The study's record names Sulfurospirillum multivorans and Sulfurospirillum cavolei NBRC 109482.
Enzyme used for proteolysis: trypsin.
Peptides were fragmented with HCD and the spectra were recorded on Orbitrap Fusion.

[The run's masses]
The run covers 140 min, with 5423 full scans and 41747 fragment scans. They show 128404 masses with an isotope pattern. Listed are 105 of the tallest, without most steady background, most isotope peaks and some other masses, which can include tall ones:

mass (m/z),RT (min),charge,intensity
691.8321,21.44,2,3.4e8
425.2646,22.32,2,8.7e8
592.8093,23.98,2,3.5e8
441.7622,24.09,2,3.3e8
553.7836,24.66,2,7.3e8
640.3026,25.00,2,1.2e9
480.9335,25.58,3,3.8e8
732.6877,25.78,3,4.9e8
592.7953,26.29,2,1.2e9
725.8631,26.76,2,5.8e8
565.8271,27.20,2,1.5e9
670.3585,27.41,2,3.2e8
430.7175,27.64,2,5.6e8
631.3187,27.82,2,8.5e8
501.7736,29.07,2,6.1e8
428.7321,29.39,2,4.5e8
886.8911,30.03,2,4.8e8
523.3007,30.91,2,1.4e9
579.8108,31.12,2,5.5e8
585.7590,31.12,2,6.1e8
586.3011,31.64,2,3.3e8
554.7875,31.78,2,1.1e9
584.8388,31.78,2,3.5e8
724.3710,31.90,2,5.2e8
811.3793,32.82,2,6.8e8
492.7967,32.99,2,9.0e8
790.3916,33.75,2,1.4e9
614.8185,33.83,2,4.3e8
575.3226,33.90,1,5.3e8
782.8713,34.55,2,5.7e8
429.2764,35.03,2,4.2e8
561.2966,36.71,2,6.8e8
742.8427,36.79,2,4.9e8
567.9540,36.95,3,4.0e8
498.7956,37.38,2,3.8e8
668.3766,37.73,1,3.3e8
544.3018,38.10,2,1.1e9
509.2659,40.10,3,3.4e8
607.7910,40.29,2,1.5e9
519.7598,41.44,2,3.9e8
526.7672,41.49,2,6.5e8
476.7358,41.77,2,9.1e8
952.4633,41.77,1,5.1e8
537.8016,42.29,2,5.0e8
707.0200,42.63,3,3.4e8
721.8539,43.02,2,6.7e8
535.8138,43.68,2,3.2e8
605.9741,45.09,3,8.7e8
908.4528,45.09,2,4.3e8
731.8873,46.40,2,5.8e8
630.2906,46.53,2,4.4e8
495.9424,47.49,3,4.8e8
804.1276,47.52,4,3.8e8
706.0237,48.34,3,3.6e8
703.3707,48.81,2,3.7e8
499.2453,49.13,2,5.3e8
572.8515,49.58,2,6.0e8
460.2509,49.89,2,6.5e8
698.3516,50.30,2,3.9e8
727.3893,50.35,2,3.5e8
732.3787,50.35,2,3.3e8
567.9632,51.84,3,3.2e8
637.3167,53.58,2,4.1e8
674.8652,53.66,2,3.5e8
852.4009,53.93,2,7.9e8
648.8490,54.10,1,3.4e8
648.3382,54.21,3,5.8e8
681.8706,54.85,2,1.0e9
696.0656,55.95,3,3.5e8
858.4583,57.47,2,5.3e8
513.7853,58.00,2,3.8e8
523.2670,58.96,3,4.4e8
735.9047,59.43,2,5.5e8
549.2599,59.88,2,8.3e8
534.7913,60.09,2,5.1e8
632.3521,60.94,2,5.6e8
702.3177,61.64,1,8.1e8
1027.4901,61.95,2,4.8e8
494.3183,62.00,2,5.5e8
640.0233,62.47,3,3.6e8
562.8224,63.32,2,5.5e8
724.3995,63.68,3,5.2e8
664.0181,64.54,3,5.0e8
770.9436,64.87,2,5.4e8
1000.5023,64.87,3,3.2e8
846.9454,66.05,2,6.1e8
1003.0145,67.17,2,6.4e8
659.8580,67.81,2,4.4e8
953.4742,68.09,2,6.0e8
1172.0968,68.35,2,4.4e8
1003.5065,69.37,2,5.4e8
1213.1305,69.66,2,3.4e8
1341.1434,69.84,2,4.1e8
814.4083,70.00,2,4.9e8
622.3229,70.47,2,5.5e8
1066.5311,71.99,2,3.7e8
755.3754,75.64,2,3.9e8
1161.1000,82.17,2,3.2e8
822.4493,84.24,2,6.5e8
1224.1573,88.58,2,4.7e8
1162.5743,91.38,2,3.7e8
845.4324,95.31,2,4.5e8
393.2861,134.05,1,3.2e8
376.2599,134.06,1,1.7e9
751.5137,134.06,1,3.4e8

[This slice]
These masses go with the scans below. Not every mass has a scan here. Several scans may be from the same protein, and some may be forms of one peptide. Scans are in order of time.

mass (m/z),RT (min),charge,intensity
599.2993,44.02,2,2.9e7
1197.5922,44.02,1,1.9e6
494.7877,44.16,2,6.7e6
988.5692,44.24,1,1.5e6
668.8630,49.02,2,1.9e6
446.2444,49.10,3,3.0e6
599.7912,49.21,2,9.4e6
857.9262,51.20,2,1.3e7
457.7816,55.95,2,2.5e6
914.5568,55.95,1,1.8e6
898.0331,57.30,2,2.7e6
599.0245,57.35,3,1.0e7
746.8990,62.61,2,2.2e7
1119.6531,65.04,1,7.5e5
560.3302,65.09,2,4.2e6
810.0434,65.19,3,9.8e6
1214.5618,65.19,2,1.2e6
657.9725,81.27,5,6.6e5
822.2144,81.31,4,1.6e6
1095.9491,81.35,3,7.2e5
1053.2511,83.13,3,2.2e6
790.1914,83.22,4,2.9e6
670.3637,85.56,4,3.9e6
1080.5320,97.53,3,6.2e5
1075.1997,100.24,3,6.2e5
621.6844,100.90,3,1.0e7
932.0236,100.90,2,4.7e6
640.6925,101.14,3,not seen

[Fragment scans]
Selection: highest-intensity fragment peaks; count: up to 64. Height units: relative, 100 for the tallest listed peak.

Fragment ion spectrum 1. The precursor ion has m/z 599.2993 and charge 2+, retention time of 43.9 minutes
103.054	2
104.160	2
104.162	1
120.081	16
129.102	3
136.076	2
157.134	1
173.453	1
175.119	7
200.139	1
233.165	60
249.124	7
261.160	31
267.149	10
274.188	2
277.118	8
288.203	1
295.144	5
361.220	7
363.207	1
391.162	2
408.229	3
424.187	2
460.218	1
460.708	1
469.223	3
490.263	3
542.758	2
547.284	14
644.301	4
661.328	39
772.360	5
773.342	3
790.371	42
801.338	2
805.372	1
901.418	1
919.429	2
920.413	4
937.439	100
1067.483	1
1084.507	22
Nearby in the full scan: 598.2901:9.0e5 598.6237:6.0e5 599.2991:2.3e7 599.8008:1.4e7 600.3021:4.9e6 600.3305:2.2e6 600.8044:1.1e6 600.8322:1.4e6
Labelled peaks: y1 +R (175.119) | y2 +V (274.188) | y3 +S (361.220) | y4 +E (490.263) | y5 +G (547.284) | y6 +N (661.328) | y7 +E (790.371) | y8 +F (937.439) | y8++ (469.223) | y9 +F (1084.507) | y9++ (542.758) | b2 +IF (261.160) | b3 +F (408.229) | y6-NH3 (644.301) | y7-H2O (772.360) | y7-NH3 (773.342) | y8-H2O (919.429) | y8-NH3 (920.413) | y8-H2O++ (460.218) | y8-NH3++ (460.708) | y9-NH3 (1067.483) | a2 (233.165) | internal-FE-CO (249.124) | internal-FF-CO (267.149) | internal-FE (277.118) | internal-FF (295.144) | internal-FEN (391.162) | internal-FFE (424.187) | immonium F (120.081)
First choice: IFFENGESVR (prob. 99%)
From: Transcription termination/antitermination protein NusG (nusG, A0AA86ALL8)

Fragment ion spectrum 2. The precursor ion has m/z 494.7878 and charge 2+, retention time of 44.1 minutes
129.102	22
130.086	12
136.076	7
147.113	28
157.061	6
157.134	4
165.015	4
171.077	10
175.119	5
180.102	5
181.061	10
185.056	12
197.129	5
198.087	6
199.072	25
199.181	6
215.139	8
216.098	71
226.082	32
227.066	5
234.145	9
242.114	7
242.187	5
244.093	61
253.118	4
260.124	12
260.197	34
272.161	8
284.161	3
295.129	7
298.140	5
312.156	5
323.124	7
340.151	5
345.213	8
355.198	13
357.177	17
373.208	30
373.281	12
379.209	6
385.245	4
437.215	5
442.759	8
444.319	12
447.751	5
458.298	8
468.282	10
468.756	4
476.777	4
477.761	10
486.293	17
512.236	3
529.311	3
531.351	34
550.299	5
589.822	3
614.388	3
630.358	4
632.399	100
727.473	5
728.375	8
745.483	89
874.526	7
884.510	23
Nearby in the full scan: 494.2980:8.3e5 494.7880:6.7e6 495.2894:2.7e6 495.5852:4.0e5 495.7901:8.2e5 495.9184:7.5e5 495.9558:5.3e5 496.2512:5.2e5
Labelled peaks: y1 +K (147.113) | y2 +L (260.197) | y3 +I (373.281) | y4 +A (444.319) | y5 +S (531.351) | y6 +T (632.399) | y7 +L (745.483) | y8 +E (874.526) | b2 +NE (244.093) | b3 +L (357.177) | y1-H2O (129.102) | y1-NH3 (130.086) | y2-H2O (242.187) | y6-H2O (614.388) | y7-H2O (727.473) | b2-H2O (226.082) | b2-NH3 (227.066) | b3-NH3 (340.151) | a2 (216.098) | internal-LT-H2O (197.129) | internal-LT (215.139) | internal-TSA-H2O (242.114) | internal-TSA (260.124) | internal-SAI (272.161) | internal-LTSA (373.208) | internal-SAIL (385.245)
First choice: NELTSAILK (prob. 99%)
From: Membrane-bound protein (SMUL_0645, A0AA86DYR7)

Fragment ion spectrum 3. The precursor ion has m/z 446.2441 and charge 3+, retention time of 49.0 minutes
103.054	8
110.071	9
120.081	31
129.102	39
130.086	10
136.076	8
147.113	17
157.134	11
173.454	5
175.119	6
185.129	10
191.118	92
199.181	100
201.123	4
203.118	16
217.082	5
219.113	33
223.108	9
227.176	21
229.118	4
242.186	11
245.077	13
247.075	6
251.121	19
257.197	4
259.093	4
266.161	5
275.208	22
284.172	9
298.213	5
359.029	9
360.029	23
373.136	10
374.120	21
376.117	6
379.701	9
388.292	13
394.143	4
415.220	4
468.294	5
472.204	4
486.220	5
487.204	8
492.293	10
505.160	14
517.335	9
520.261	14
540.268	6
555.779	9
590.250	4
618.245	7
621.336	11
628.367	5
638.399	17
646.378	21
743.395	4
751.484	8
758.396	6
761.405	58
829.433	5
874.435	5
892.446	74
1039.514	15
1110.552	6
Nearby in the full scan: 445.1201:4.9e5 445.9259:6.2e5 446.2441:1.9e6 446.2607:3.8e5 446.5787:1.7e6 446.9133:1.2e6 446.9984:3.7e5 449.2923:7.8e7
Labelled peaks: y1 +K (147.113) | y2 +K (275.208) | y3 +L (388.292) | y4 +E (517.335) | y5 +E (646.378) | y6 +D (761.405) | y7 +M (892.446) | y8 +F (1039.514) | y8++ (520.261) | y9 +A (1110.552) | y9++ (555.779) | b2 +LI (227.176) | b3 +A (298.213) | y1-H2O (129.102) | y1-NH3 (130.086) | y2-H2O (257.197) | y5-H2O (628.367) | y6-H2O (743.395) | y7-H2O (874.435) | a2 (199.181) | internal-IA-CO (157.134) | internal-IA (185.129) | internal-AF-CO (191.118) | internal-DE-CO (217.082) | internal-AF (219.113) | internal-LK (242.186) | internal-DE (245.077) | internal-MD (247.075) | internal-EE (259.093) | internal-DEE (374.120) | internal-MDE (376.117) | internal-FMD (394.143) | internal-DEEL (487.204) | internal-MDEE (505.160) | immonium F (120.081)
First choice: LIAFMDEELKK (prob. 99%)
From: Membrane-bound protein (SMUL_0645, A0AA86DYR7)

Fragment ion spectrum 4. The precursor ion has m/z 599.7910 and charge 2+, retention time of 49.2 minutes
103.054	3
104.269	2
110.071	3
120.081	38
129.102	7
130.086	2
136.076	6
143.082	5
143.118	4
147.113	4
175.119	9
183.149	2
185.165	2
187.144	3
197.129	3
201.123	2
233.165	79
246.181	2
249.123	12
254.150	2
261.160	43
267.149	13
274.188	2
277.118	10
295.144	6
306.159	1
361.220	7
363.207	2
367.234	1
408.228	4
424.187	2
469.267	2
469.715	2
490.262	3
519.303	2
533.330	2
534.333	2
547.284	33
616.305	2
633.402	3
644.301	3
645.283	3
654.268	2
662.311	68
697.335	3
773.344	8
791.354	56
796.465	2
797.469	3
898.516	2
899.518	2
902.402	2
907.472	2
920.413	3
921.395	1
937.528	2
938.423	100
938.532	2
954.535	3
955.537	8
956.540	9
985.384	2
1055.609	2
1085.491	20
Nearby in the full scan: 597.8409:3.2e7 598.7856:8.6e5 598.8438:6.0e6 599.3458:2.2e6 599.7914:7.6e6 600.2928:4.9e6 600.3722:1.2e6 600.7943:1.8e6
Compared with scan 1, this peptide measures about 0.98 Da heavier. Recurring here: that scan's b2, b3, y1, y2, y3, y4 and y5. Moved by the same mass, divided by the ion's charge: scan 1's y6 to 662.311, y7 to 791.354, y8 to 938.423, y8++ to 469.715, y9 to 1085.491.
Labelled peaks: y1 +R (175.119) | y2 +V (274.188) | y3 +S (361.220) | y4 +E (490.262) | y5 +G (547.284) | y6 +N(deam) (662.311) | y7 +E (791.354) | y8 +F (938.423) | y8++ (469.715) | y9 +F (1085.491) | b2 +IF (261.160) | b3 +F (408.228) | y6-H2O (644.301) | y6-NH3 (645.283) | y7-H2O (773.344) | y8-H2O (920.413) | y8-NH3 (921.395) | a2 (233.165) | internal-FE-CO (249.123) | internal-FF-CO (267.149) | internal-FE (277.118) | internal-FF (295.144) | internal-FFE (424.187) | immonium F (120.081)
First choice: IFFEN(deam)GESVR (prob. 99%)
From: Transcription termination/antitermination protein NusG (nusG, A0AA86ALL8)

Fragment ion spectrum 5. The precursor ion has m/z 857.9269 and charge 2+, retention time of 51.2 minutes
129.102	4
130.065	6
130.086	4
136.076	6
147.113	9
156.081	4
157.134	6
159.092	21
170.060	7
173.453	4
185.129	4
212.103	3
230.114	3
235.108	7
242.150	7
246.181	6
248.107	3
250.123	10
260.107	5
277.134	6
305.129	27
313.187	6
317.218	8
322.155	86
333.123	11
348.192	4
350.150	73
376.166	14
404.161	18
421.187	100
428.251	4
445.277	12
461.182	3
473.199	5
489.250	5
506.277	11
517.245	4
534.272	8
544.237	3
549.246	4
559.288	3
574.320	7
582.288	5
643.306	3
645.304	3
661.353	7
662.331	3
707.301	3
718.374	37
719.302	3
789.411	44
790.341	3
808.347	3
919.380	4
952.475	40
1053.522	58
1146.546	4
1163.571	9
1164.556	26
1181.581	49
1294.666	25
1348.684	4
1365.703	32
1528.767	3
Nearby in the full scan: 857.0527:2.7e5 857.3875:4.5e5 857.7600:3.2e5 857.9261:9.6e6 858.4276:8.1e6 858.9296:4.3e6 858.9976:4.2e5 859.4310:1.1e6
Labelled peaks: y1 +K (147.113) | y2 +V (246.181) | y3 +A (317.218) | y4 +Q (445.277) | y5 +E (574.320) | y6 +S (661.353) | y7 +G (718.374) | y8 +A (789.411) | y9 +Y (952.475) | y10 +T (1053.522) | y11 +Q (1181.581) | y12 +I (1294.666) | y13 +A (1365.703) | y14 +Y (1528.767) | b2 +WY (350.150) | b3 +A (421.187) | b4 +I (534.272) | b5 +Q (662.331) | y1-H2O (129.102) | y1-NH3 (130.086) | y4-NH3 (428.251) | y11-H2O (1163.571) | y11-NH3 (1164.556) | y11-H2O++ (582.288) | y13-NH3 (1348.684) | b5-NH3 (645.304) | a2 (322.155) | a4 (506.277) | internal-AI-CO (157.134) | internal-AI (185.129) | internal-QT-H2O (212.103) | internal-QT (230.114) | internal-YA (235.108) | internal-IQ (242.150) | internal-AIQ (313.187) | internal-YAI (348.192) | immonium Y (136.076) | immonium W (159.092)
First choice: WYAIQTYAGSEQAVK (prob. 99%)
From: Transcription termination/antitermination protein NusG (nusG, A0AA86ALL8)

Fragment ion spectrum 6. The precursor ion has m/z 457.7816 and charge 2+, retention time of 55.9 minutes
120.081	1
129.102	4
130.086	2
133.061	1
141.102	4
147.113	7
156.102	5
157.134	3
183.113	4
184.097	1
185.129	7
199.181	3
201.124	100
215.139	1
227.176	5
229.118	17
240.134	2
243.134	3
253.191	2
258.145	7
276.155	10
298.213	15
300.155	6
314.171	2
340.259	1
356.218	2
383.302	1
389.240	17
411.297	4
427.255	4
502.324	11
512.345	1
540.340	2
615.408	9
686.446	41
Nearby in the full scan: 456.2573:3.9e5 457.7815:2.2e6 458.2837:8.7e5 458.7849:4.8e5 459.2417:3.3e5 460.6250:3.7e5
Labelled peaks: y1 +K (147.113) | y2 +E (276.155) | y3 +L (389.240) | y4 +I (502.324) | y5 +L (615.408) | y6 +A (686.446) | b2 +DI (229.118) | b3 +A (300.155) | y1-H2O (129.102) | y1-NH3 (130.086) | y2-H2O (258.145) | a2 (201.124) | internal-IA-CO (157.134) | internal-IA (185.129) | internal-LI-CO (199.181) | internal-LE-CO (215.139) | internal-LI (227.176) | internal-LE (243.134) | internal-IAL (298.213) | internal-LIL (340.259) | internal-ILE (356.218) | internal-IALI (411.297)
First choice: DIALILEK (prob. 99%)
From: Transcription termination/antitermination protein NusG (nusG, A0AA86ALL8)

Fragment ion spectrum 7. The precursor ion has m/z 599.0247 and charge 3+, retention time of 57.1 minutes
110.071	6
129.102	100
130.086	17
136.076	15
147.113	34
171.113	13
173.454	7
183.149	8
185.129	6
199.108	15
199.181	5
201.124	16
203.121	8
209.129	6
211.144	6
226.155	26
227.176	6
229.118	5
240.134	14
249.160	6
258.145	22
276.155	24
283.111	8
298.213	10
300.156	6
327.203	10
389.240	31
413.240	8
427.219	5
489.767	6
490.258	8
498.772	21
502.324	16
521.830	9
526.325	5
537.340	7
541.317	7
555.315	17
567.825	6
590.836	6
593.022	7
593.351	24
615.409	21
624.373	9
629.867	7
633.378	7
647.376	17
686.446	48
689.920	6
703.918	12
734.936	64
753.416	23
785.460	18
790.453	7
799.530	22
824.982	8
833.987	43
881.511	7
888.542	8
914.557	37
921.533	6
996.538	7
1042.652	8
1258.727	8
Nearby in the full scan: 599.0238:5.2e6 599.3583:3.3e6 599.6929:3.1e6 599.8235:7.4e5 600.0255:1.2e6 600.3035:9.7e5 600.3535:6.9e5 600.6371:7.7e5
Against scan 6, the neutral mass is about 880.50 Da heavier. Shared peaks include that scan's y1, y2, y3, y4, y5 and y6.
Labelled peaks: y1 +K (147.113) | y2 +E (276.155) | y3 +L (389.240) | y4 +I (502.324) | y5 +L (615.409) | y6 +A (686.446) | y7 +I (799.530) | y8 +D (914.557) | y9 +K (1042.652) | y9++ (521.830) | y11 +SE (1258.727) | y11++ (629.867) | y13++ +PL (734.936) | y14++ +T (785.460) | y15++ +P (833.987) | b2 +KP (226.155) | b3 +T (327.203) | b5 +PL (537.340) | b6 +S (624.373) | b7 +E (753.416) | b8 +K (881.511) | b9 +D (996.538) | b9++ (498.772) | b10++ +I (555.315) | b11++ +A (590.836) | b12++ +L (647.376) | b13++ +I (703.918) | b15++ +LE (824.982) | y1-H2O (129.102) | y1-NH3 (130.086) | y2-H2O (258.145) | b2-NH3 (209.129) | b9-H2O++ (489.767) | b9-NH3++ (490.258) | prec-H2O+++ (593.022) | prec-NH3+++ (593.351) | internal-PT-CO (171.113) | internal-PL-CO (183.149) | internal-IA (185.129) | internal-PT (199.108) | internal-LI-CO (199.181) | internal-LS (201.124) | internal-PL (211.144) | internal-LI (227.176) | internal-DI (229.118) | internal-IAL (298.213) | internal-DIA (300.156) | internal-DIAL (413.240) | internal-PLSE (427.219)
First choice: KPTPLSEKDIALILEK (prob. 99%)
From: Transcription termination/antitermination protein NusG (nusG, A0AA86ALL8)

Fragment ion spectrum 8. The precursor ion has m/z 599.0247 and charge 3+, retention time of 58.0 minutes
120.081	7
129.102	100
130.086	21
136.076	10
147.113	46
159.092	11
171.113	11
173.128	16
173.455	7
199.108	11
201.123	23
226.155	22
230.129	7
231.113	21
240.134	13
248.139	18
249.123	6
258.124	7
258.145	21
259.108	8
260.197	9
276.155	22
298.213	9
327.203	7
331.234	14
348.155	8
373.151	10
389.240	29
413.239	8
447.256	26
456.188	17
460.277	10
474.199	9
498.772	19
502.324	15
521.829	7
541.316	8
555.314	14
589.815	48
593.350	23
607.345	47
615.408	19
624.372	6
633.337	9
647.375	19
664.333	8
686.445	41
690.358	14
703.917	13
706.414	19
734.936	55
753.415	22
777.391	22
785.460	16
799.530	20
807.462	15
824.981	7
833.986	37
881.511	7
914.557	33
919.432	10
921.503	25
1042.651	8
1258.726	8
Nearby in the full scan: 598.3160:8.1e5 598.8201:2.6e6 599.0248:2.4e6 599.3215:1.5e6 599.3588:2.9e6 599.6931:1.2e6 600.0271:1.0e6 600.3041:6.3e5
Same precursor as scan 7. Shared peaks include scan 7's y7, y8, y9, y9++, y11, y13++, y14++ and y15++.
Labelled peaks: y1 +K (147.113) | y2 +E (276.155) | y3 +L (389.240) | y4 +I (502.324) | y5 +L (615.408) | y6 +A (686.445) | y7 +I (799.530) | y8 +D (914.557) | y9 +K (1042.651) | y9++ (521.829) | y11 +SE (1258.726) | y13++ +PL (734.936) | y14++ +T (785.460) | y15++ +P (833.986) | b2 +KP (226.155) | b3 +T (327.203) | b6 +PLS (624.372) | b7 +E (753.415) | b8 +K (881.511) | b9++ +D (498.772) | b10++ +I (555.314) | b12++ +AL (647.375) | b13++ +I (703.917) | b15++ +LE (824.981) | y1-H2O (129.102) | y1-NH3 (130.086) | y2-H2O (258.145) | b6-NH3 (607.345) | prec-NH3+++ (593.350) | internal-PT-CO (171.113) | internal-LS-CO (173.128) | internal-PT (199.108) | internal-LS (201.123) | internal-IAL (298.213) | internal-DIAL (413.239)
First choice: KPTPLSEKDIALILEK (prob. 99%)
From: Transcription termination/antitermination protein NusG (nusG, A0AA86ALL8)

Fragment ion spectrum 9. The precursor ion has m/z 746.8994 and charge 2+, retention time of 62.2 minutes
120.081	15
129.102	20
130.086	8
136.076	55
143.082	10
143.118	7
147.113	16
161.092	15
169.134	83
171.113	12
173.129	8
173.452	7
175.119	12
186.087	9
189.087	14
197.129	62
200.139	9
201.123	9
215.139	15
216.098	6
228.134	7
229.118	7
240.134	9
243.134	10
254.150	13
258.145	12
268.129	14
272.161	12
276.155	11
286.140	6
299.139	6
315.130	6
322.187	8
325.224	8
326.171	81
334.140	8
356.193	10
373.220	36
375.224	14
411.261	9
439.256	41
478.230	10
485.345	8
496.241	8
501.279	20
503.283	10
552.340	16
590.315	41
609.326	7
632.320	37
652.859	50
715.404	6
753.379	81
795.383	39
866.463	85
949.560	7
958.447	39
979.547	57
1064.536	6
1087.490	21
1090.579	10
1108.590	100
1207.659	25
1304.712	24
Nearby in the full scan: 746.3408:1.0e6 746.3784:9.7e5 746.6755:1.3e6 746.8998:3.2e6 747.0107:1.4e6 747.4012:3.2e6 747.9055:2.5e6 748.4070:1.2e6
Labelled peaks: y1 +K (147.113) | y2 +E (276.155) | y3 +V (375.224) | y4 +Q (503.283) | y5 +S (590.315) | y6 +Y (753.379) | y7 +L (866.463) | y8 +I (979.547) | y9 +E (1108.590) | y10 +V (1207.659) | y11 +P (1304.712) | y11++ (652.859) | b2 +ST (189.087) | b3 +P (286.140) | y1-H2O (129.102) | y1-NH3 (130.086) | y9-H2O (1090.579) | b3-H2O (268.129) | b5-H2O (496.241) | b6-H2O (609.326) | a2 (161.092) | a3 (258.145) | internal-PV-CO (169.134) | internal-PV (197.129) | internal-QV-CO (200.139) | internal-VE-CO (201.123) | internal-EI-CO (215.139) | internal-SQ (216.098) | internal-QV (228.134) | internal-VE (229.118) | internal-EI (243.134) | internal-PVE (326.171) | internal-PVEI (439.256) | internal-YSQV (478.230) | internal-PVEIL (552.340) | internal-PVEILY (715.404) | immonium Y (136.076)
First choice: STPVEILYSQVEK (prob. 99%)
From: Transcription termination/antitermination protein NusG (nusG, A0AA86ALL8)

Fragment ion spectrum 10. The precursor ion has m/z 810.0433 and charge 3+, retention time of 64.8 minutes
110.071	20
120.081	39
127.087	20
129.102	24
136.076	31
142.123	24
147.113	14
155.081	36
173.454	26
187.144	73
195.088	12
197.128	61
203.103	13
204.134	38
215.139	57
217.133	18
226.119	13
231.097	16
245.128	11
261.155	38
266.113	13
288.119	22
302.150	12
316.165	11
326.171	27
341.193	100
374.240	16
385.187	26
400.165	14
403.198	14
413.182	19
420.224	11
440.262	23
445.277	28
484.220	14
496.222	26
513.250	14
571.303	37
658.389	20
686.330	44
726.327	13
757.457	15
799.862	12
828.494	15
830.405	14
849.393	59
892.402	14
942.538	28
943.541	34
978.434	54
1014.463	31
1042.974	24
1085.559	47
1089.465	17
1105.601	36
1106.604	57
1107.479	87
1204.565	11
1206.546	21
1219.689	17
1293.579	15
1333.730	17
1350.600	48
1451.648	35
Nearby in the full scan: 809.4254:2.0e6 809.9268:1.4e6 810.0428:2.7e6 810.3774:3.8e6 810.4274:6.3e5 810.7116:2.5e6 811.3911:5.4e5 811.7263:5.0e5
Labelled peaks: y1 +K (147.113) | y2 +G (204.134) | y3 +H (341.193) | y4 +V (440.262) | y5 +M (571.303) | y6 +D (686.330) | y7 +Y (849.393) | y8 +E (978.434) | y9 +E (1107.479) | y10 +V (1206.546) | y11 +S (1293.579) | y12 +G (1350.600) | y13 +T (1451.648) | y13++ (726.327) | y14++ +F (799.862) | y16++ +AN (892.402) | y18++ +PF (1014.463) | y19++ +G (1042.974) | b2 +IT (215.139) | b8 (830.405) | y1-H2O (129.102) | y9-H2O (1089.465) | b2-H2O (197.128) | b3-H2O (326.171) | b12-H2O (1204.565) | a2 (187.144) | internal-GP-CO (127.087) | internal-GP (155.081) | internal-HG (195.088) | internal-TE-CO (203.103) | internal-PF-CO (217.133) | internal-TE (231.097) | internal-PF (245.128) | internal-TEG (288.119) | internal-GPF (302.150) | internal-PFA (316.165) | immonium H (110.071) | immonium F (120.081) | immonium Y (136.076)
First choice: ITEGPFANFTGSVEEYDMVHGK (prob. 99%)
From: Transcription termination/antitermination protein NusG (nusG, A0AA86ALL8)

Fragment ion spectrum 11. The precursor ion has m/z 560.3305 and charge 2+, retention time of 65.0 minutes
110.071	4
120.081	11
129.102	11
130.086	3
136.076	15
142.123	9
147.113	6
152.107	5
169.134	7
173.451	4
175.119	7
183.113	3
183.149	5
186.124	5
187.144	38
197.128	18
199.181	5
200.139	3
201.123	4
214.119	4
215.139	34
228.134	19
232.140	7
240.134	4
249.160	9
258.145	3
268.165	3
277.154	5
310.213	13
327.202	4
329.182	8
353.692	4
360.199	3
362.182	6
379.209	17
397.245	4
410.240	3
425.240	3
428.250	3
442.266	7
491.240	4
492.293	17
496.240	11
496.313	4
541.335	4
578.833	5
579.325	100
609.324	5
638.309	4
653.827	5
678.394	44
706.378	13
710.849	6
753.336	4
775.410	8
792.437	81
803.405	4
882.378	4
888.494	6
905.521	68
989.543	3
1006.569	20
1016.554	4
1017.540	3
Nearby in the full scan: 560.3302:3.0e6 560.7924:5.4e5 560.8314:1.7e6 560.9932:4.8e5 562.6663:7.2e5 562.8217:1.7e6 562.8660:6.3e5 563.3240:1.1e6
Labelled peaks: y1 +R (175.119) | y2 +G (232.140) | y3 +F (379.209) | y4 +I (492.293) | y5 +S (579.325) | y6 +V (678.394) | y7 +N (792.437) | y8 +L (905.521) | y9 +T (1006.569) | b2 +LT (215.139) | b4 +LN (442.266) | b5 +V (541.335) | y3-NH3 (362.182) | y7-NH3 (775.410) | y8-NH3 (888.494) | y9-NH3 (989.543) | b2-H2O (197.128) | b3-H2O (310.213) | b4-NH3 (425.240) | a2 (187.144) | internal-SI-H2O (183.113) | internal-NV-CO (186.124) | internal-LN-CO (200.139) | internal-SI (201.123) | internal-NV (214.119) | internal-LN (228.134) | internal-LNV (327.202) | internal-TLN (329.182) | internal-TLNV (428.250) | immonium F (120.081)
First choice: LTLNVSIFGR (prob. 99%)
From: Transcription termination/antitermination protein NusG (nusG, A0AA86ALL8)

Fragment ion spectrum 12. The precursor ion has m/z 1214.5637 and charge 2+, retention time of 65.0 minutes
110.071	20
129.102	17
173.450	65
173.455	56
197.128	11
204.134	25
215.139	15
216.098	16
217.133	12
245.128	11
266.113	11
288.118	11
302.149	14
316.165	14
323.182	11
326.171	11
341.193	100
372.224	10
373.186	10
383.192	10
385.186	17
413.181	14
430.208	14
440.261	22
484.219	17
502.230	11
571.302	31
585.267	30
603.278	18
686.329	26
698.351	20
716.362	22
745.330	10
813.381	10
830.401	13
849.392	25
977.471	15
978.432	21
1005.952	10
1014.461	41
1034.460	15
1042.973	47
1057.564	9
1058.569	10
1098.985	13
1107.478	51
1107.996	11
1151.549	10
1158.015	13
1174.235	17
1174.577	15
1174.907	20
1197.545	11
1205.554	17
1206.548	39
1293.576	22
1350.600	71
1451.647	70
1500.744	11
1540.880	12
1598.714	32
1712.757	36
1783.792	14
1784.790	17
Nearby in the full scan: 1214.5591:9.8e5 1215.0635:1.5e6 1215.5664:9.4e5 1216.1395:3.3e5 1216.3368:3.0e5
Same neutral mass as scan 10, in a different charge state and at about the same time. Shared peaks include scan 10's y8, y9, y10, y11, y12, y13, y18++ and y19++.
Labelled peaks: y2 +GK (204.134) | y3 +H (341.193) | y4 +V (440.261) | y5 +M (571.302) | y6 +D (686.329) | y7 +Y (849.392) | y8 +E (978.432) | y9 +E (1107.478) | y10 +V (1206.548) | y11 +S (1293.576) | y12 +G (1350.600) | y13 +T (1451.647) | y14 +F (1598.714) | y15 +N (1712.757) | y16 +A (1783.792) | y18++ +PF (1014.461) | y19++ +G (1042.973) | y21++ +TE (1158.015) | b2 +IT (215.139) | b7 (716.362) | b8 +N (830.401) | b9 +F (977.471) | y1-H2O (129.102) | y3-H2O (323.182) | y18-NH3++ (1005.952) | y19-NH3++ (1034.460) | y20-NH3++ (1098.985) | b2-H2O (197.128) | b3-H2O (326.171) | b4-H2O (383.192) | b7-H2O (698.351) | b8-NH3 (813.381) | prec-H2O++ (1205.554) | internal-PF-CO (217.133) | internal-PF (245.128) | internal-TEG (288.118) | internal-GPF (302.149) | internal-PFA (316.165) | internal-GPFA (373.186) | internal-PFAN (430.208) | immonium H (110.071) | y16 iso1 (1784.790)
First choice: ITEGPFANFTGSVEEYDMVHGK (prob. 99%)
From: Transcription termination/antitermination protein NusG (nusG, A0AA86ALL8)

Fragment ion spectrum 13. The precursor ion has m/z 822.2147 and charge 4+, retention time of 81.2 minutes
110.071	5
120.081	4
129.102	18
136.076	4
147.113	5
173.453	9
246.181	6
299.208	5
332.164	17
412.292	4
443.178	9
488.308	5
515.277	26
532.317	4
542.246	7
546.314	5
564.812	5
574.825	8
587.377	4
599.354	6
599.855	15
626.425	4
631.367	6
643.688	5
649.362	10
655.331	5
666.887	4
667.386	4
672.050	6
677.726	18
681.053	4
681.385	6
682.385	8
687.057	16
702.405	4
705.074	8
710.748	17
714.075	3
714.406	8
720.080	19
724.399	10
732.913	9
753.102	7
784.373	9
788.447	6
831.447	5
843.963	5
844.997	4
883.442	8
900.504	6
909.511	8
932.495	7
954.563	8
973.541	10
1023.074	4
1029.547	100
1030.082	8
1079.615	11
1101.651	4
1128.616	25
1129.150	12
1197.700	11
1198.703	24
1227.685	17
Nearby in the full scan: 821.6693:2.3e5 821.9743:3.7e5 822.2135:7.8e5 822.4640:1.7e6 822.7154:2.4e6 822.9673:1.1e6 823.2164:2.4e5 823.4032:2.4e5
Labelled peaks: y1 +K (147.113) | y2 +V (246.181) | y4 +IE (488.308) | y5 +V (587.377) | y6 +D (702.405) | y7 +E (831.447) | y8 +T (932.495) | y9 +P (1029.547) | y9++ (515.277) | y10 +V (1128.616) | y10++ (564.812) | y11 +V (1227.685) | b3 +KGI (299.208) | b4 +I (412.292) | b6 +TI (626.425) | b9 +VND (954.563) | b10++ +H (546.314) | b11++ +G (574.825) | b12++ +I (631.367) | b13++ +A (666.887) | b14++ +D (724.399) | b15++ +K (788.447) | b16++ +L (844.997) | b17++ +E (909.511) | b18++ +Q (973.541) | b18+++ (649.362) | b19++ +I (1030.082) | b19+++ (687.057) | b20++ +V (1079.615) | b20+++ (720.080) | b21++ +V (1129.150) | b21+++ (753.102) | y1-H2O (129.102) | internal-PTED (443.178) | internal-PTEDV (542.246) | internal-PTEDVI (655.331) | immonium H (110.071) | b13++ iso1 (667.386)
First choice: KGIITIVNDHGIADKLEQIVVPTEDVIEVK (prob. 99%)
From: Transcription termination/antitermination protein NusG (nusG, A0AA86ALL8)

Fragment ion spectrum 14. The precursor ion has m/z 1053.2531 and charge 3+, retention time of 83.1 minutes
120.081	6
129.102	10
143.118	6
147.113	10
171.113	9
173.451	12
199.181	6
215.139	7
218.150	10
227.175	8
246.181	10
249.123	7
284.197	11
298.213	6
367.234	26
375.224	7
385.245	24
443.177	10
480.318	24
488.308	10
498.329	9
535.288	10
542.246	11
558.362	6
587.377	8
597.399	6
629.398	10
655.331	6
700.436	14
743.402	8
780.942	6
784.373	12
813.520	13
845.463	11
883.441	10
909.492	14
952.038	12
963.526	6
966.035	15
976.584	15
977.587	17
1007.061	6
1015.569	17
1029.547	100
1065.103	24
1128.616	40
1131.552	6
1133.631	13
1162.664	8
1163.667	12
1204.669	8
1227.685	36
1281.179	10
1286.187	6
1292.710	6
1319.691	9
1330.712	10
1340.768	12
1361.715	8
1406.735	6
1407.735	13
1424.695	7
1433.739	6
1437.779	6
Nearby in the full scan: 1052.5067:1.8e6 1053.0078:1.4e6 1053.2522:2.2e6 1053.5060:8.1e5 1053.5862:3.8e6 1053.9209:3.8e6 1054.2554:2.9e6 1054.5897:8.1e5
Relative to scan 13, this peptide measures about 128.09 Da lighter. The peaks in common include that scan's y1, y2, y4, y5, y9, y10 and y11. Shifted by that mass, divided by the ion's charge: scan 13's b3 to 171.113 (b2 here), b4 to 284.197 (b3 here), b6 to 498.329 (b5 here), b16++ to 780.942 (b15++ here), b17++ to 845.463 (b16++ here).
Labelled peaks: y1 +K (147.113) | y2 +V (246.181) | y3 +E (375.224) | y4 +I (488.308) | y5 +V (587.377) | y9 (1029.547) | y10 +V (1128.616) | y11 +V (1227.685) | y12 +I (1340.768) | y23++ (1281.179) | y24++ +V (1330.712) | y26++ +TI (1437.779) | b2 +GI (171.113) | b3 +I (284.197) | b4 +T (385.245) | b5 +I (498.329) | b6 +V (597.399) | b9 +NDH (963.526) | b11 +GI (1133.631) | b12 +A (1204.669) | b13 +D (1319.691) | b15++ +KL (780.942) | b16++ +E (845.463) | b17++ +Q (909.492) | b18++ +I (966.035) | b19++ +V (1015.569) | b20++ +V (1065.103) | b24++ (1286.187) | y1-H2O (129.102) | b4-H2O (367.234) | b5-H2O (480.318) | b19-NH3++ (1007.061) | a2 (143.118) | internal-II-CO (199.181) | internal-IT (215.139) | internal-II (227.175) | internal-PTED (443.177) | internal-PTEDV (542.246) | internal-PTEDVI (655.331)
First choice: GIITIVNDHGIADKLEQIVVPTEDVIEVK (prob. 99%)
From: Transcription termination/antitermination protein NusG (nusG, A0AA86ALL8)

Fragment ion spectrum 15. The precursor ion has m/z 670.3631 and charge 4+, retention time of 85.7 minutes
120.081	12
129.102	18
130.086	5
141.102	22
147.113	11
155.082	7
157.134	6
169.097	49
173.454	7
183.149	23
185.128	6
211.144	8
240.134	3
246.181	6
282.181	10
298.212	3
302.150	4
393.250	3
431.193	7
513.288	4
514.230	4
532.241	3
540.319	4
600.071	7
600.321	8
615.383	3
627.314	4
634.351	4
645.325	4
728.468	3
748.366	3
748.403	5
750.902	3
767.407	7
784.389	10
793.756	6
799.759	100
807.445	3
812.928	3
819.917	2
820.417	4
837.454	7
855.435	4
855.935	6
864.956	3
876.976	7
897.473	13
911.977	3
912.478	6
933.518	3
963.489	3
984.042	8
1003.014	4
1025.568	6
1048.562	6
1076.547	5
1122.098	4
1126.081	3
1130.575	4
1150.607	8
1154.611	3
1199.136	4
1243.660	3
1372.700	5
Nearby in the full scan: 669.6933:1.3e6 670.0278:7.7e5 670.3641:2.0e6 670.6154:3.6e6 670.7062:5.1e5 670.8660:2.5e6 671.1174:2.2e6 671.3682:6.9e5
Labelled peaks: y1 +K (147.113) | y2 +V (246.181) | y3 +F (393.250) | y4 +F (540.319) | y6 +DE (784.389) | y7 +I (897.473) | y8 +K (1025.568) | y8++ (513.288) | y9 +E (1154.611) | y10++ +L (634.351) | y12++ +VE (748.403) | y13++ +E (812.928) | y14++ +K (876.976) | y15++ +I (933.518) | y16++ +T (984.042) | y17++ +E (1048.562) | y18++ +F (1122.098) | y19++ +G (1150.607) | y19+++ (767.407) | y20++ +P (1199.136) | y20+++ (799.759) | y20++++ (600.071) | y21+++ +I (837.454) | b2 +AP (169.097) | b3 +I (282.181) | y1-H2O (129.102) | y1-NH3 (130.086) | a2 (141.102) | internal-PG (155.082) | internal-PI-CO (183.149) | internal-PI (211.144) | internal-PGF (302.150) | internal-PGFE (431.193) | internal-PGFET (532.241) | internal-PGFETI (645.325) | immonium F (120.081) | y20++++ iso1 (600.321)
First choice: APIPGFETIKEVELEKIDEFFVK (prob. 99%)
From: Flagellar assembly factor FliW (fliW, A0AA86DZD6)

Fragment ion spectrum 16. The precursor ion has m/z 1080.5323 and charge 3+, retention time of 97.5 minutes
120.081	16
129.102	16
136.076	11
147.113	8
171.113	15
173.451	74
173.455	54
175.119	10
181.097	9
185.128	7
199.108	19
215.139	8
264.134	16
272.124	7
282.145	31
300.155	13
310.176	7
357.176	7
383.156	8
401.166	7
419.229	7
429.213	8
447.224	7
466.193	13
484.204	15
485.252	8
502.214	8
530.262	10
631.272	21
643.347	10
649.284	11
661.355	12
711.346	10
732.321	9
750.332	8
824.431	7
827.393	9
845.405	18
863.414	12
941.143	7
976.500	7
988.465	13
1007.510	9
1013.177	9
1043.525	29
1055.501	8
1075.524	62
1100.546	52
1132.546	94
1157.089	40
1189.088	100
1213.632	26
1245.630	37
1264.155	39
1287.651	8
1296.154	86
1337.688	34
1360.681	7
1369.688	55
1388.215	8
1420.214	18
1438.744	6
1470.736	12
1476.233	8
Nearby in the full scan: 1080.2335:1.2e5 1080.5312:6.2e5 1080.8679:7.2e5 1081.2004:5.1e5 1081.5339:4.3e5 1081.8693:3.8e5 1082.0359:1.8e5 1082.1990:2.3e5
Labelled peaks: y1 +R (175.119) | y3 +YF (485.252) | y5 +PE (711.346) | y6 +I (824.431) | y8 +FE (1100.546) | y16++ (1075.524) | y17++ +N (1132.546) | y18++ +I (1189.088) | y19++ +L (1245.630) | y20++ +T (1296.154) | y21++ +F (1369.688) | y22++ +T (1420.214) | y23++ +T (1470.736) | y24+++ +P (1013.177) | b4 (401.166) | b5 +T (502.214) | b6 +F (649.284) | b7 +T (750.332) | b8 +L (863.414) | b9 +I (976.500) | y16-CH4SO++ (1043.525) | y18-CH4SO++ (1157.089) | y19-CH4SO++ (1213.632) | y20-CH4SO++ (1264.155) | y20-NH3++ (1287.651) | y21-CH4SO++ (1337.688) | y21-H2O++ (1360.681) | y22-CH4SO++ (1388.215) | y23-CH4SO++ (1438.744) | b4-H2O (383.156) | b5-H2O (484.204) | b6-H2O (631.272) | b7-H2O (732.321) | b8-H2O (845.405) | a3 (272.124) | internal-PT-CO (171.113) | internal-PT-H2O (181.097) | internal-PT (199.108) | internal-TL (215.139) | internal-PTT-H2O (282.145) | internal-PTT (300.155) | internal-PTTF (447.224) | internal-PTTFTL (661.355) | immonium F (120.081) | immonium Y (136.076)
First choice: SDPTTFTLINPFM(ox)LRPYEFEIPEYFR (prob. 99%)
From: Flagellar assembly factor FliW (fliW, A0AA86DZD6)

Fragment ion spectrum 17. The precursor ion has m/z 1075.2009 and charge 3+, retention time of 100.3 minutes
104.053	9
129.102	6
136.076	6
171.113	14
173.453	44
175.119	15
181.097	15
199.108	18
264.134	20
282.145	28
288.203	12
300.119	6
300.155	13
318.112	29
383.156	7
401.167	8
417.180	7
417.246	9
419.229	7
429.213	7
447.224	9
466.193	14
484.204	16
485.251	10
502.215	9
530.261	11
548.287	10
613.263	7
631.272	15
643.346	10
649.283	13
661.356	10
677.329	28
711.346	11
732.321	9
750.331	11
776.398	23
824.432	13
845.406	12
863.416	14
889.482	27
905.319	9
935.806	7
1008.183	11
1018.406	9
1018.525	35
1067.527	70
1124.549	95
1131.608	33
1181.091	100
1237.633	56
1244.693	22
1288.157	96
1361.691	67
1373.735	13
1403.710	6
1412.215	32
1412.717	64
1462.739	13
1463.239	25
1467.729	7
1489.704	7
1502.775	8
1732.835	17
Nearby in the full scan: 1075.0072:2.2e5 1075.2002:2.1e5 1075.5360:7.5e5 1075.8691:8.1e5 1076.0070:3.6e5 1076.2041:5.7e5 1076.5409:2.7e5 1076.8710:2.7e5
Compared with scan 16, this peptide measures about 15.99 Da lighter. Shared peaks include scan 16's b5, b6, b7, b8, y1, y3, y5 and y6. Shifted by that mass, divided by the ion's charge: scan 16's y16++ to 1067.527, y17++ to 1124.549, y18++ to 1181.091, y19++ to 1237.633, y20++ to 1288.157.
Labelled peaks: y1 +R (175.119) | y3 +YF (485.251) | y5 +PE (711.346) | y6 +I (824.432) | y11 (1489.704) | y16++ (1067.527) | y17++ +N (1124.549) | y18++ +I (1181.091) | y19++ +L (1237.633) | y20++ +T (1288.157) | y21++ +F (1361.691) | y22++ +T (1412.215) | y23++ +T (1462.739) | b3 +SDP (300.119) | b4 +T (401.167) | b5 +T (502.215) | b6 +F (649.283) | b7 +T (750.331) | b8 +L (863.416) | y22-NH3++ (1403.710) | b4-H2O (383.156) | b5-H2O (484.204) | b6-H2O (631.272) | b7-H2O (732.321) | b8-H2O (845.406) | internal-PT-CO (171.113) | internal-PT-H2O (181.097) | internal-PT (199.108) | internal-PTT-H2O (282.145) | internal-PTT (300.155) | internal-PTTF (447.224) | internal-PTTFTL (661.356) | immonium M (104.053) | immonium Y (136.076) | y22++ iso1 (1412.717) | y23++ iso1 (1463.239)
First choice: SDPTTFTLINPFMLRPYEFEIPEYFR (prob. 99%)
From: Flagellar assembly factor FliW (fliW, A0AA86DZD6)

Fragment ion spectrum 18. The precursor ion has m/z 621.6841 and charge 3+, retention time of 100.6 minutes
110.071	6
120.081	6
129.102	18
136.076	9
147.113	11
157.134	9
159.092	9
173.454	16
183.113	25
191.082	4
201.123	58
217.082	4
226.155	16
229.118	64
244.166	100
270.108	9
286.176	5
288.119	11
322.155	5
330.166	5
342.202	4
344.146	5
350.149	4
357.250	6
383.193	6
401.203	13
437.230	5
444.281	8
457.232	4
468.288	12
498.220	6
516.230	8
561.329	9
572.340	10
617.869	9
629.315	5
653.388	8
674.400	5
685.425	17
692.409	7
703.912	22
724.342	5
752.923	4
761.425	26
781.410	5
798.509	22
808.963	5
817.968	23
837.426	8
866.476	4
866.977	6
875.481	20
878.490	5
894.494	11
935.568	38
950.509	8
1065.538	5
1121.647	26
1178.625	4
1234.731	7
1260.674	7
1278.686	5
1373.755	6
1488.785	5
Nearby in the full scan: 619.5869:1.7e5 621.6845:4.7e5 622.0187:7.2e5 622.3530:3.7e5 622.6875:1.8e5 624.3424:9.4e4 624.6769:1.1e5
Labelled peaks: y1 +K (147.113) | y2 +P (244.166) | y3 +L (357.250) | y4 +S (444.281) | y5 +Q (572.340) | y6 +I (685.425) | y7 +L (798.509) | y8 +H (935.568) | y8++ (468.288) | y9 +W (1121.647) | y9++ (561.329) | y10 +L (1234.731) | y10++ (617.869) | y11++ +A (653.388) | y12++ +T (703.912) | y13++ +D (761.425) | y14++ +L (817.968) | y15++ +D (875.481) | b2 +LD (229.118) | b3 +L (342.202) | b4 +D (457.232) | b6 +TA (629.315) | b9 +LWH (1065.538) | b10 +L (1178.625) | y1-H2O (129.102) | y2-H2O (226.155) | y14-H2O++ (808.963) | y15-H2O++ (866.476) | b13-H2O (1488.785) | a2 (201.123) | internal-DT (217.082) | internal-DTA-H2O (270.108) | internal-TAL (286.176) | internal-DTA (288.119) | internal-LDT (330.166) | internal-DLD (344.146) | internal-LDTA (401.203) | internal-LWH (437.230) | immonium H (110.071) | immonium W (159.092) | y15-H2O++ iso1 (866.977)
First choice: LDLDTALWHLIQSLPK (prob. 99%)
From: Transcription termination/antitermination protein NusG (nusG, A0AA86ALL8)

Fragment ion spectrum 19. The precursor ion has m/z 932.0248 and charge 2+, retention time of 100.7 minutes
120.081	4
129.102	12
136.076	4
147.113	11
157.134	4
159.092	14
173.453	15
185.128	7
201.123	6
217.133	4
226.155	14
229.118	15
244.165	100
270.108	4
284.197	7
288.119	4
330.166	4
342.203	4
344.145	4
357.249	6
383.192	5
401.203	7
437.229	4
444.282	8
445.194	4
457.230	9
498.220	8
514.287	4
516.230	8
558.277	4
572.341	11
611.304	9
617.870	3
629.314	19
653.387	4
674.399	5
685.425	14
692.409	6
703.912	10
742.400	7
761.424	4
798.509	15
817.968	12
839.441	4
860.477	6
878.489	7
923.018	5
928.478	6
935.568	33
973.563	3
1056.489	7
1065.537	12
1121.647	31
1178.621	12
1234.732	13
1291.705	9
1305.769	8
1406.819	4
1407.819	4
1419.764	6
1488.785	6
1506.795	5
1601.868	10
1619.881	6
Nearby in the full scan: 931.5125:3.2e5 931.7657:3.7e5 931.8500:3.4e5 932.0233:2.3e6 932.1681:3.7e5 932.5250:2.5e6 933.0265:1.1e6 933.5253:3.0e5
Same neutral mass as scan 18, in a different charge state and at about the same time. The peaks in common include scan 18's y8, y9, y10, y10++, y11++, y12++, y13++ and y14++.
Labelled peaks: y1 +K (147.113) | y2 +P (244.165) | y3 +L (357.249) | y4 +S (444.282) | y5 +Q (572.341) | y6 +I (685.425) | y7 +L (798.509) | y8 +H (935.568) | y9 +W (1121.647) | y10 +L (1234.732) | y10++ (617.870) | y11 +A (1305.769) | y11++ (653.387) | y12 +T (1406.819) | y12++ (703.912) | y13++ +D (761.424) | y14++ +L (817.968) | b2 +LD (229.118) | b3 +L (342.203) | b4 +D (457.230) | b5 +T (558.277) | b6 +A (629.314) | b7 +L (742.400) | b8 +W (928.478) | b9 +H (1065.537) | b10 +L (1178.621) | b11 +I (1291.705) | b12 +Q (1419.764) | b13 +S (1506.795) | b14 +L (1619.881) | y1-H2O (129.102) | y2-H2O (226.155) | b6-H2O (611.304) | b13-H2O (1488.785) | b14-H2O (1601.868) | a2 (201.123) | prec-H2O++ (923.018) | internal-AL-CO (157.134) | internal-AL (185.128) | internal-DTA-H2O (270.108) | internal-DTA (288.119) | internal-LDT (330.166) | internal-DLD (344.145) | internal-LDTA (401.203) | internal-LWH (437.229) | internal-DLDT (445.194) | immonium W (159.092) | y12 iso1 (1407.819)
First choice: LDLDTALWHLIQSLPK (prob. 99%)
From: Transcription termination/antitermination protein NusG (nusG, A0AA86ALL8)

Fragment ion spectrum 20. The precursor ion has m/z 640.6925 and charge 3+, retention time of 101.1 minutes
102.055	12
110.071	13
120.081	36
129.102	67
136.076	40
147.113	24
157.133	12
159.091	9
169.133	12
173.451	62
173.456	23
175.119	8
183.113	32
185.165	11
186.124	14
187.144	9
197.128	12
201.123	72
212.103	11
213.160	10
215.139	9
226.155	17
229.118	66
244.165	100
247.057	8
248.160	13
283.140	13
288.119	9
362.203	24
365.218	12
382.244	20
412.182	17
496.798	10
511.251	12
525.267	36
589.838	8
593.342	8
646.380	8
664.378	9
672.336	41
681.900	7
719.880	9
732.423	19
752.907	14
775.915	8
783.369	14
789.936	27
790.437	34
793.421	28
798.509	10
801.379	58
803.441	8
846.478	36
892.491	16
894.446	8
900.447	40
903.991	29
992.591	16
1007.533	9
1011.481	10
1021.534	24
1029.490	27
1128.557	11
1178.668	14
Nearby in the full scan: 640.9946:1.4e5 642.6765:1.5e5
Compared with scan 19, this peptide measures about 57.02 Da heavier. Recurring here: that scan's b2, y1, y2 and y7. Moved by the same mass, divided by the ion's charge: scan 19's y8 to 992.591, y9 to 1178.668, y10++ to 646.380, y11++ to 681.900, y12++ to 732.423.
Labelled peaks: y1 +K (147.113) | y2 +P (244.165) | y7 (798.509) | y8 +H(cam) (992.591) | y8++ (496.798) | y9 +W (1178.668) | y9++ (589.838) | y10++ +L (646.380) | y11++ +A (681.900) | y12++ +T (732.423) | y13++ +D (789.936) | y14++ +L (846.478) | y15++ +D (903.991) | b2 +LD (229.118) | y1-H2O (129.102) | y2-H2O (226.155) | a2 (201.123) | internal-DTA (288.119) | immonium H (110.071) | immonium W (159.091) | y13++ iso1 (790.437)
First choice: LDLDTALWH(cam)LIQSLPK (prob. 90%)
From: Transcription termination/antitermination protein NusG (nusG, A0AA86ALL8)

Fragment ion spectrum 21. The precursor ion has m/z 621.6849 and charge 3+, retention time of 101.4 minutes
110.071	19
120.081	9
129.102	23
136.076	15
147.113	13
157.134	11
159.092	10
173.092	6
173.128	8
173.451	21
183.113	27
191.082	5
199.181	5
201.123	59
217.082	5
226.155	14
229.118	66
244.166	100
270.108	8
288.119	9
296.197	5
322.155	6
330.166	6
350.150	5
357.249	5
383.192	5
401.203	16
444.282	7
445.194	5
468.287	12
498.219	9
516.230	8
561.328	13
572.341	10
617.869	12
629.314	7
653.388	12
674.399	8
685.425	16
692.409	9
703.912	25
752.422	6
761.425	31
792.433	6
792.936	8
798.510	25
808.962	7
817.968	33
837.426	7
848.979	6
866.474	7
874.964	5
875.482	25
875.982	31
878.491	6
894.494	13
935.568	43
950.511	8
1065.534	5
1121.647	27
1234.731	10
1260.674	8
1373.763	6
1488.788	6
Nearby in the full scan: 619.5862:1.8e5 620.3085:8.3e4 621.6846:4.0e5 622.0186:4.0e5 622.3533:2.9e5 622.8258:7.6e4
The same neutral mass as scan 19, in a different charge state. The peaks in common include scan 19's y8, y9, y10, y10++, y11++, y12++, y13++ and y14++.
Labelled peaks: y1 +K (147.113) | y2 +P (244.166) | y3 +L (357.249) | y4 +S (444.282) | y5 +Q (572.341) | y6 +I (685.425) | y7 +L (798.510) | y8 +H (935.568) | y8++ (468.287) | y9 +W (1121.647) | y9++ (561.328) | y10 +L (1234.731) | y10++ (617.869) | y11++ +A (653.388) | y12++ +T (703.912) | y13++ +D (761.425) | y14++ +L (817.968) | y15++ +D (875.482) | b2 +LD (229.118) | b6 (629.314) | b9 +LWH (1065.534) | y1-H2O (129.102) | y2-H2O (226.155) | y13-H2O++ (752.422) | y14-H2O++ (808.962) | y15-H2O++ (866.474) | b13-H2O (1488.788) | a2 (201.123) | internal-TA (173.092) | internal-DT (217.082) | internal-DTA-H2O (270.108) | internal-DTA (288.119) | internal-LDT (330.166) | internal-LDTA (401.203) | internal-DLDT (445.194) | immonium H (110.071) | immonium W (159.092) | y15++ iso1 (875.982)
First choice: LDLDTALWHLIQSLPK (prob. 99%)
From: Transcription termination/antitermination protein NusG (nusG, A0AA86ALL8)

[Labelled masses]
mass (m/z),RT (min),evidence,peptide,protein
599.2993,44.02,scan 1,IFFENGESVR,nusG
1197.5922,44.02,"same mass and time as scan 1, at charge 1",IFFENGESVR,nusG
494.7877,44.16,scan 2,NELTSAILK,Membrane-bound protein (A0AA86DYR7)
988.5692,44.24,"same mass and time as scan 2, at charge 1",NELTSAILK,Membrane-bound protein (A0AA86DYR7)
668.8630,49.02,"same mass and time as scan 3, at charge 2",LIAFMDEELKK,Membrane-bound protein (A0AA86DYR7)
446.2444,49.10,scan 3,LIAFMDEELKK,Membrane-bound protein (A0AA86DYR7)
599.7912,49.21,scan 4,IFFEN(deam)GESVR,nusG
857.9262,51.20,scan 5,WYAIQTYAGSEQAVK,nusG
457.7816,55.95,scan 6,DIALILEK,nusG
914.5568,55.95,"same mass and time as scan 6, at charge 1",DIALILEK,nusG
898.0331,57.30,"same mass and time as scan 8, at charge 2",KPTPLSEKDIALILEK,nusG
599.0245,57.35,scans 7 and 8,KPTPLSEKDIALILEK,nusG
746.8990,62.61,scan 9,STPVEILYSQVEK,nusG
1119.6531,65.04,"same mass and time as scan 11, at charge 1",LTLNVSIFGR,nusG
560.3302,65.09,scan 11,LTLNVSIFGR,nusG
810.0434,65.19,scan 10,ITEGPFANFTGSVEEYDMVHGK,nusG
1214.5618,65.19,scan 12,ITEGPFANFTGSVEEYDMVHGK,nusG
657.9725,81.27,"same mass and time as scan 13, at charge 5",KGIITIVNDHGIADKLEQIVVPTEDVIEVK,nusG
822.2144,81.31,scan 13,KGIITIVNDHGIADKLEQIVVPTEDVIEVK,nusG
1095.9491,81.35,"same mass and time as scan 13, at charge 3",KGIITIVNDHGIADKLEQIVVPTEDVIEVK,nusG
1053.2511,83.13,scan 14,GIITIVNDHGIADKLEQIVVPTEDVIEVK,nusG
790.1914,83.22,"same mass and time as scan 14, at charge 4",GIITIVNDHGIADKLEQIVVPTEDVIEVK,nusG
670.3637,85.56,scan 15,APIPGFETIKEVELEKIDEFFVK,fliW
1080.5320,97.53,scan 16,SDPTTFTLINPFM(ox)LRPYEFEIPEYFR,fliW
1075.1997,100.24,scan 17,SDPTTFTLINPFMLRPYEFEIPEYFR,fliW
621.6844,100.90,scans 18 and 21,LDLDTALWHLIQSLPK,nusG
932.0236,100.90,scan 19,LDLDTALWHLIQSLPK,nusG
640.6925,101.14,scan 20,LDLDTALWH(cam)LIQSLPK,nusG

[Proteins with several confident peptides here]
- Scans 1, 4, 5, 6, 7, 8, 9, 10, 11, 12, 13, 14, 18, 19, 20 and 21: 10 peptides of Transcription termination/antitermination protein NusG (nusG, A0AA86ALL8). These scans cover residues 5-49, 69-84, 94-109 and 120-174 of its 176 residues.
- Scans 2 and 3: 2 peptides of Membrane-bound protein (SMUL_0645, A0AA86DYR7). These scans cover residues 66-74 and 113-123 of its 147 residues.
- Scans 15, 16 and 17: 2 peptides of Flagellar assembly factor FliW (fliW, A0AA86DZD6). These scans cover residues 7-29 and 34-59 of its 131 residues.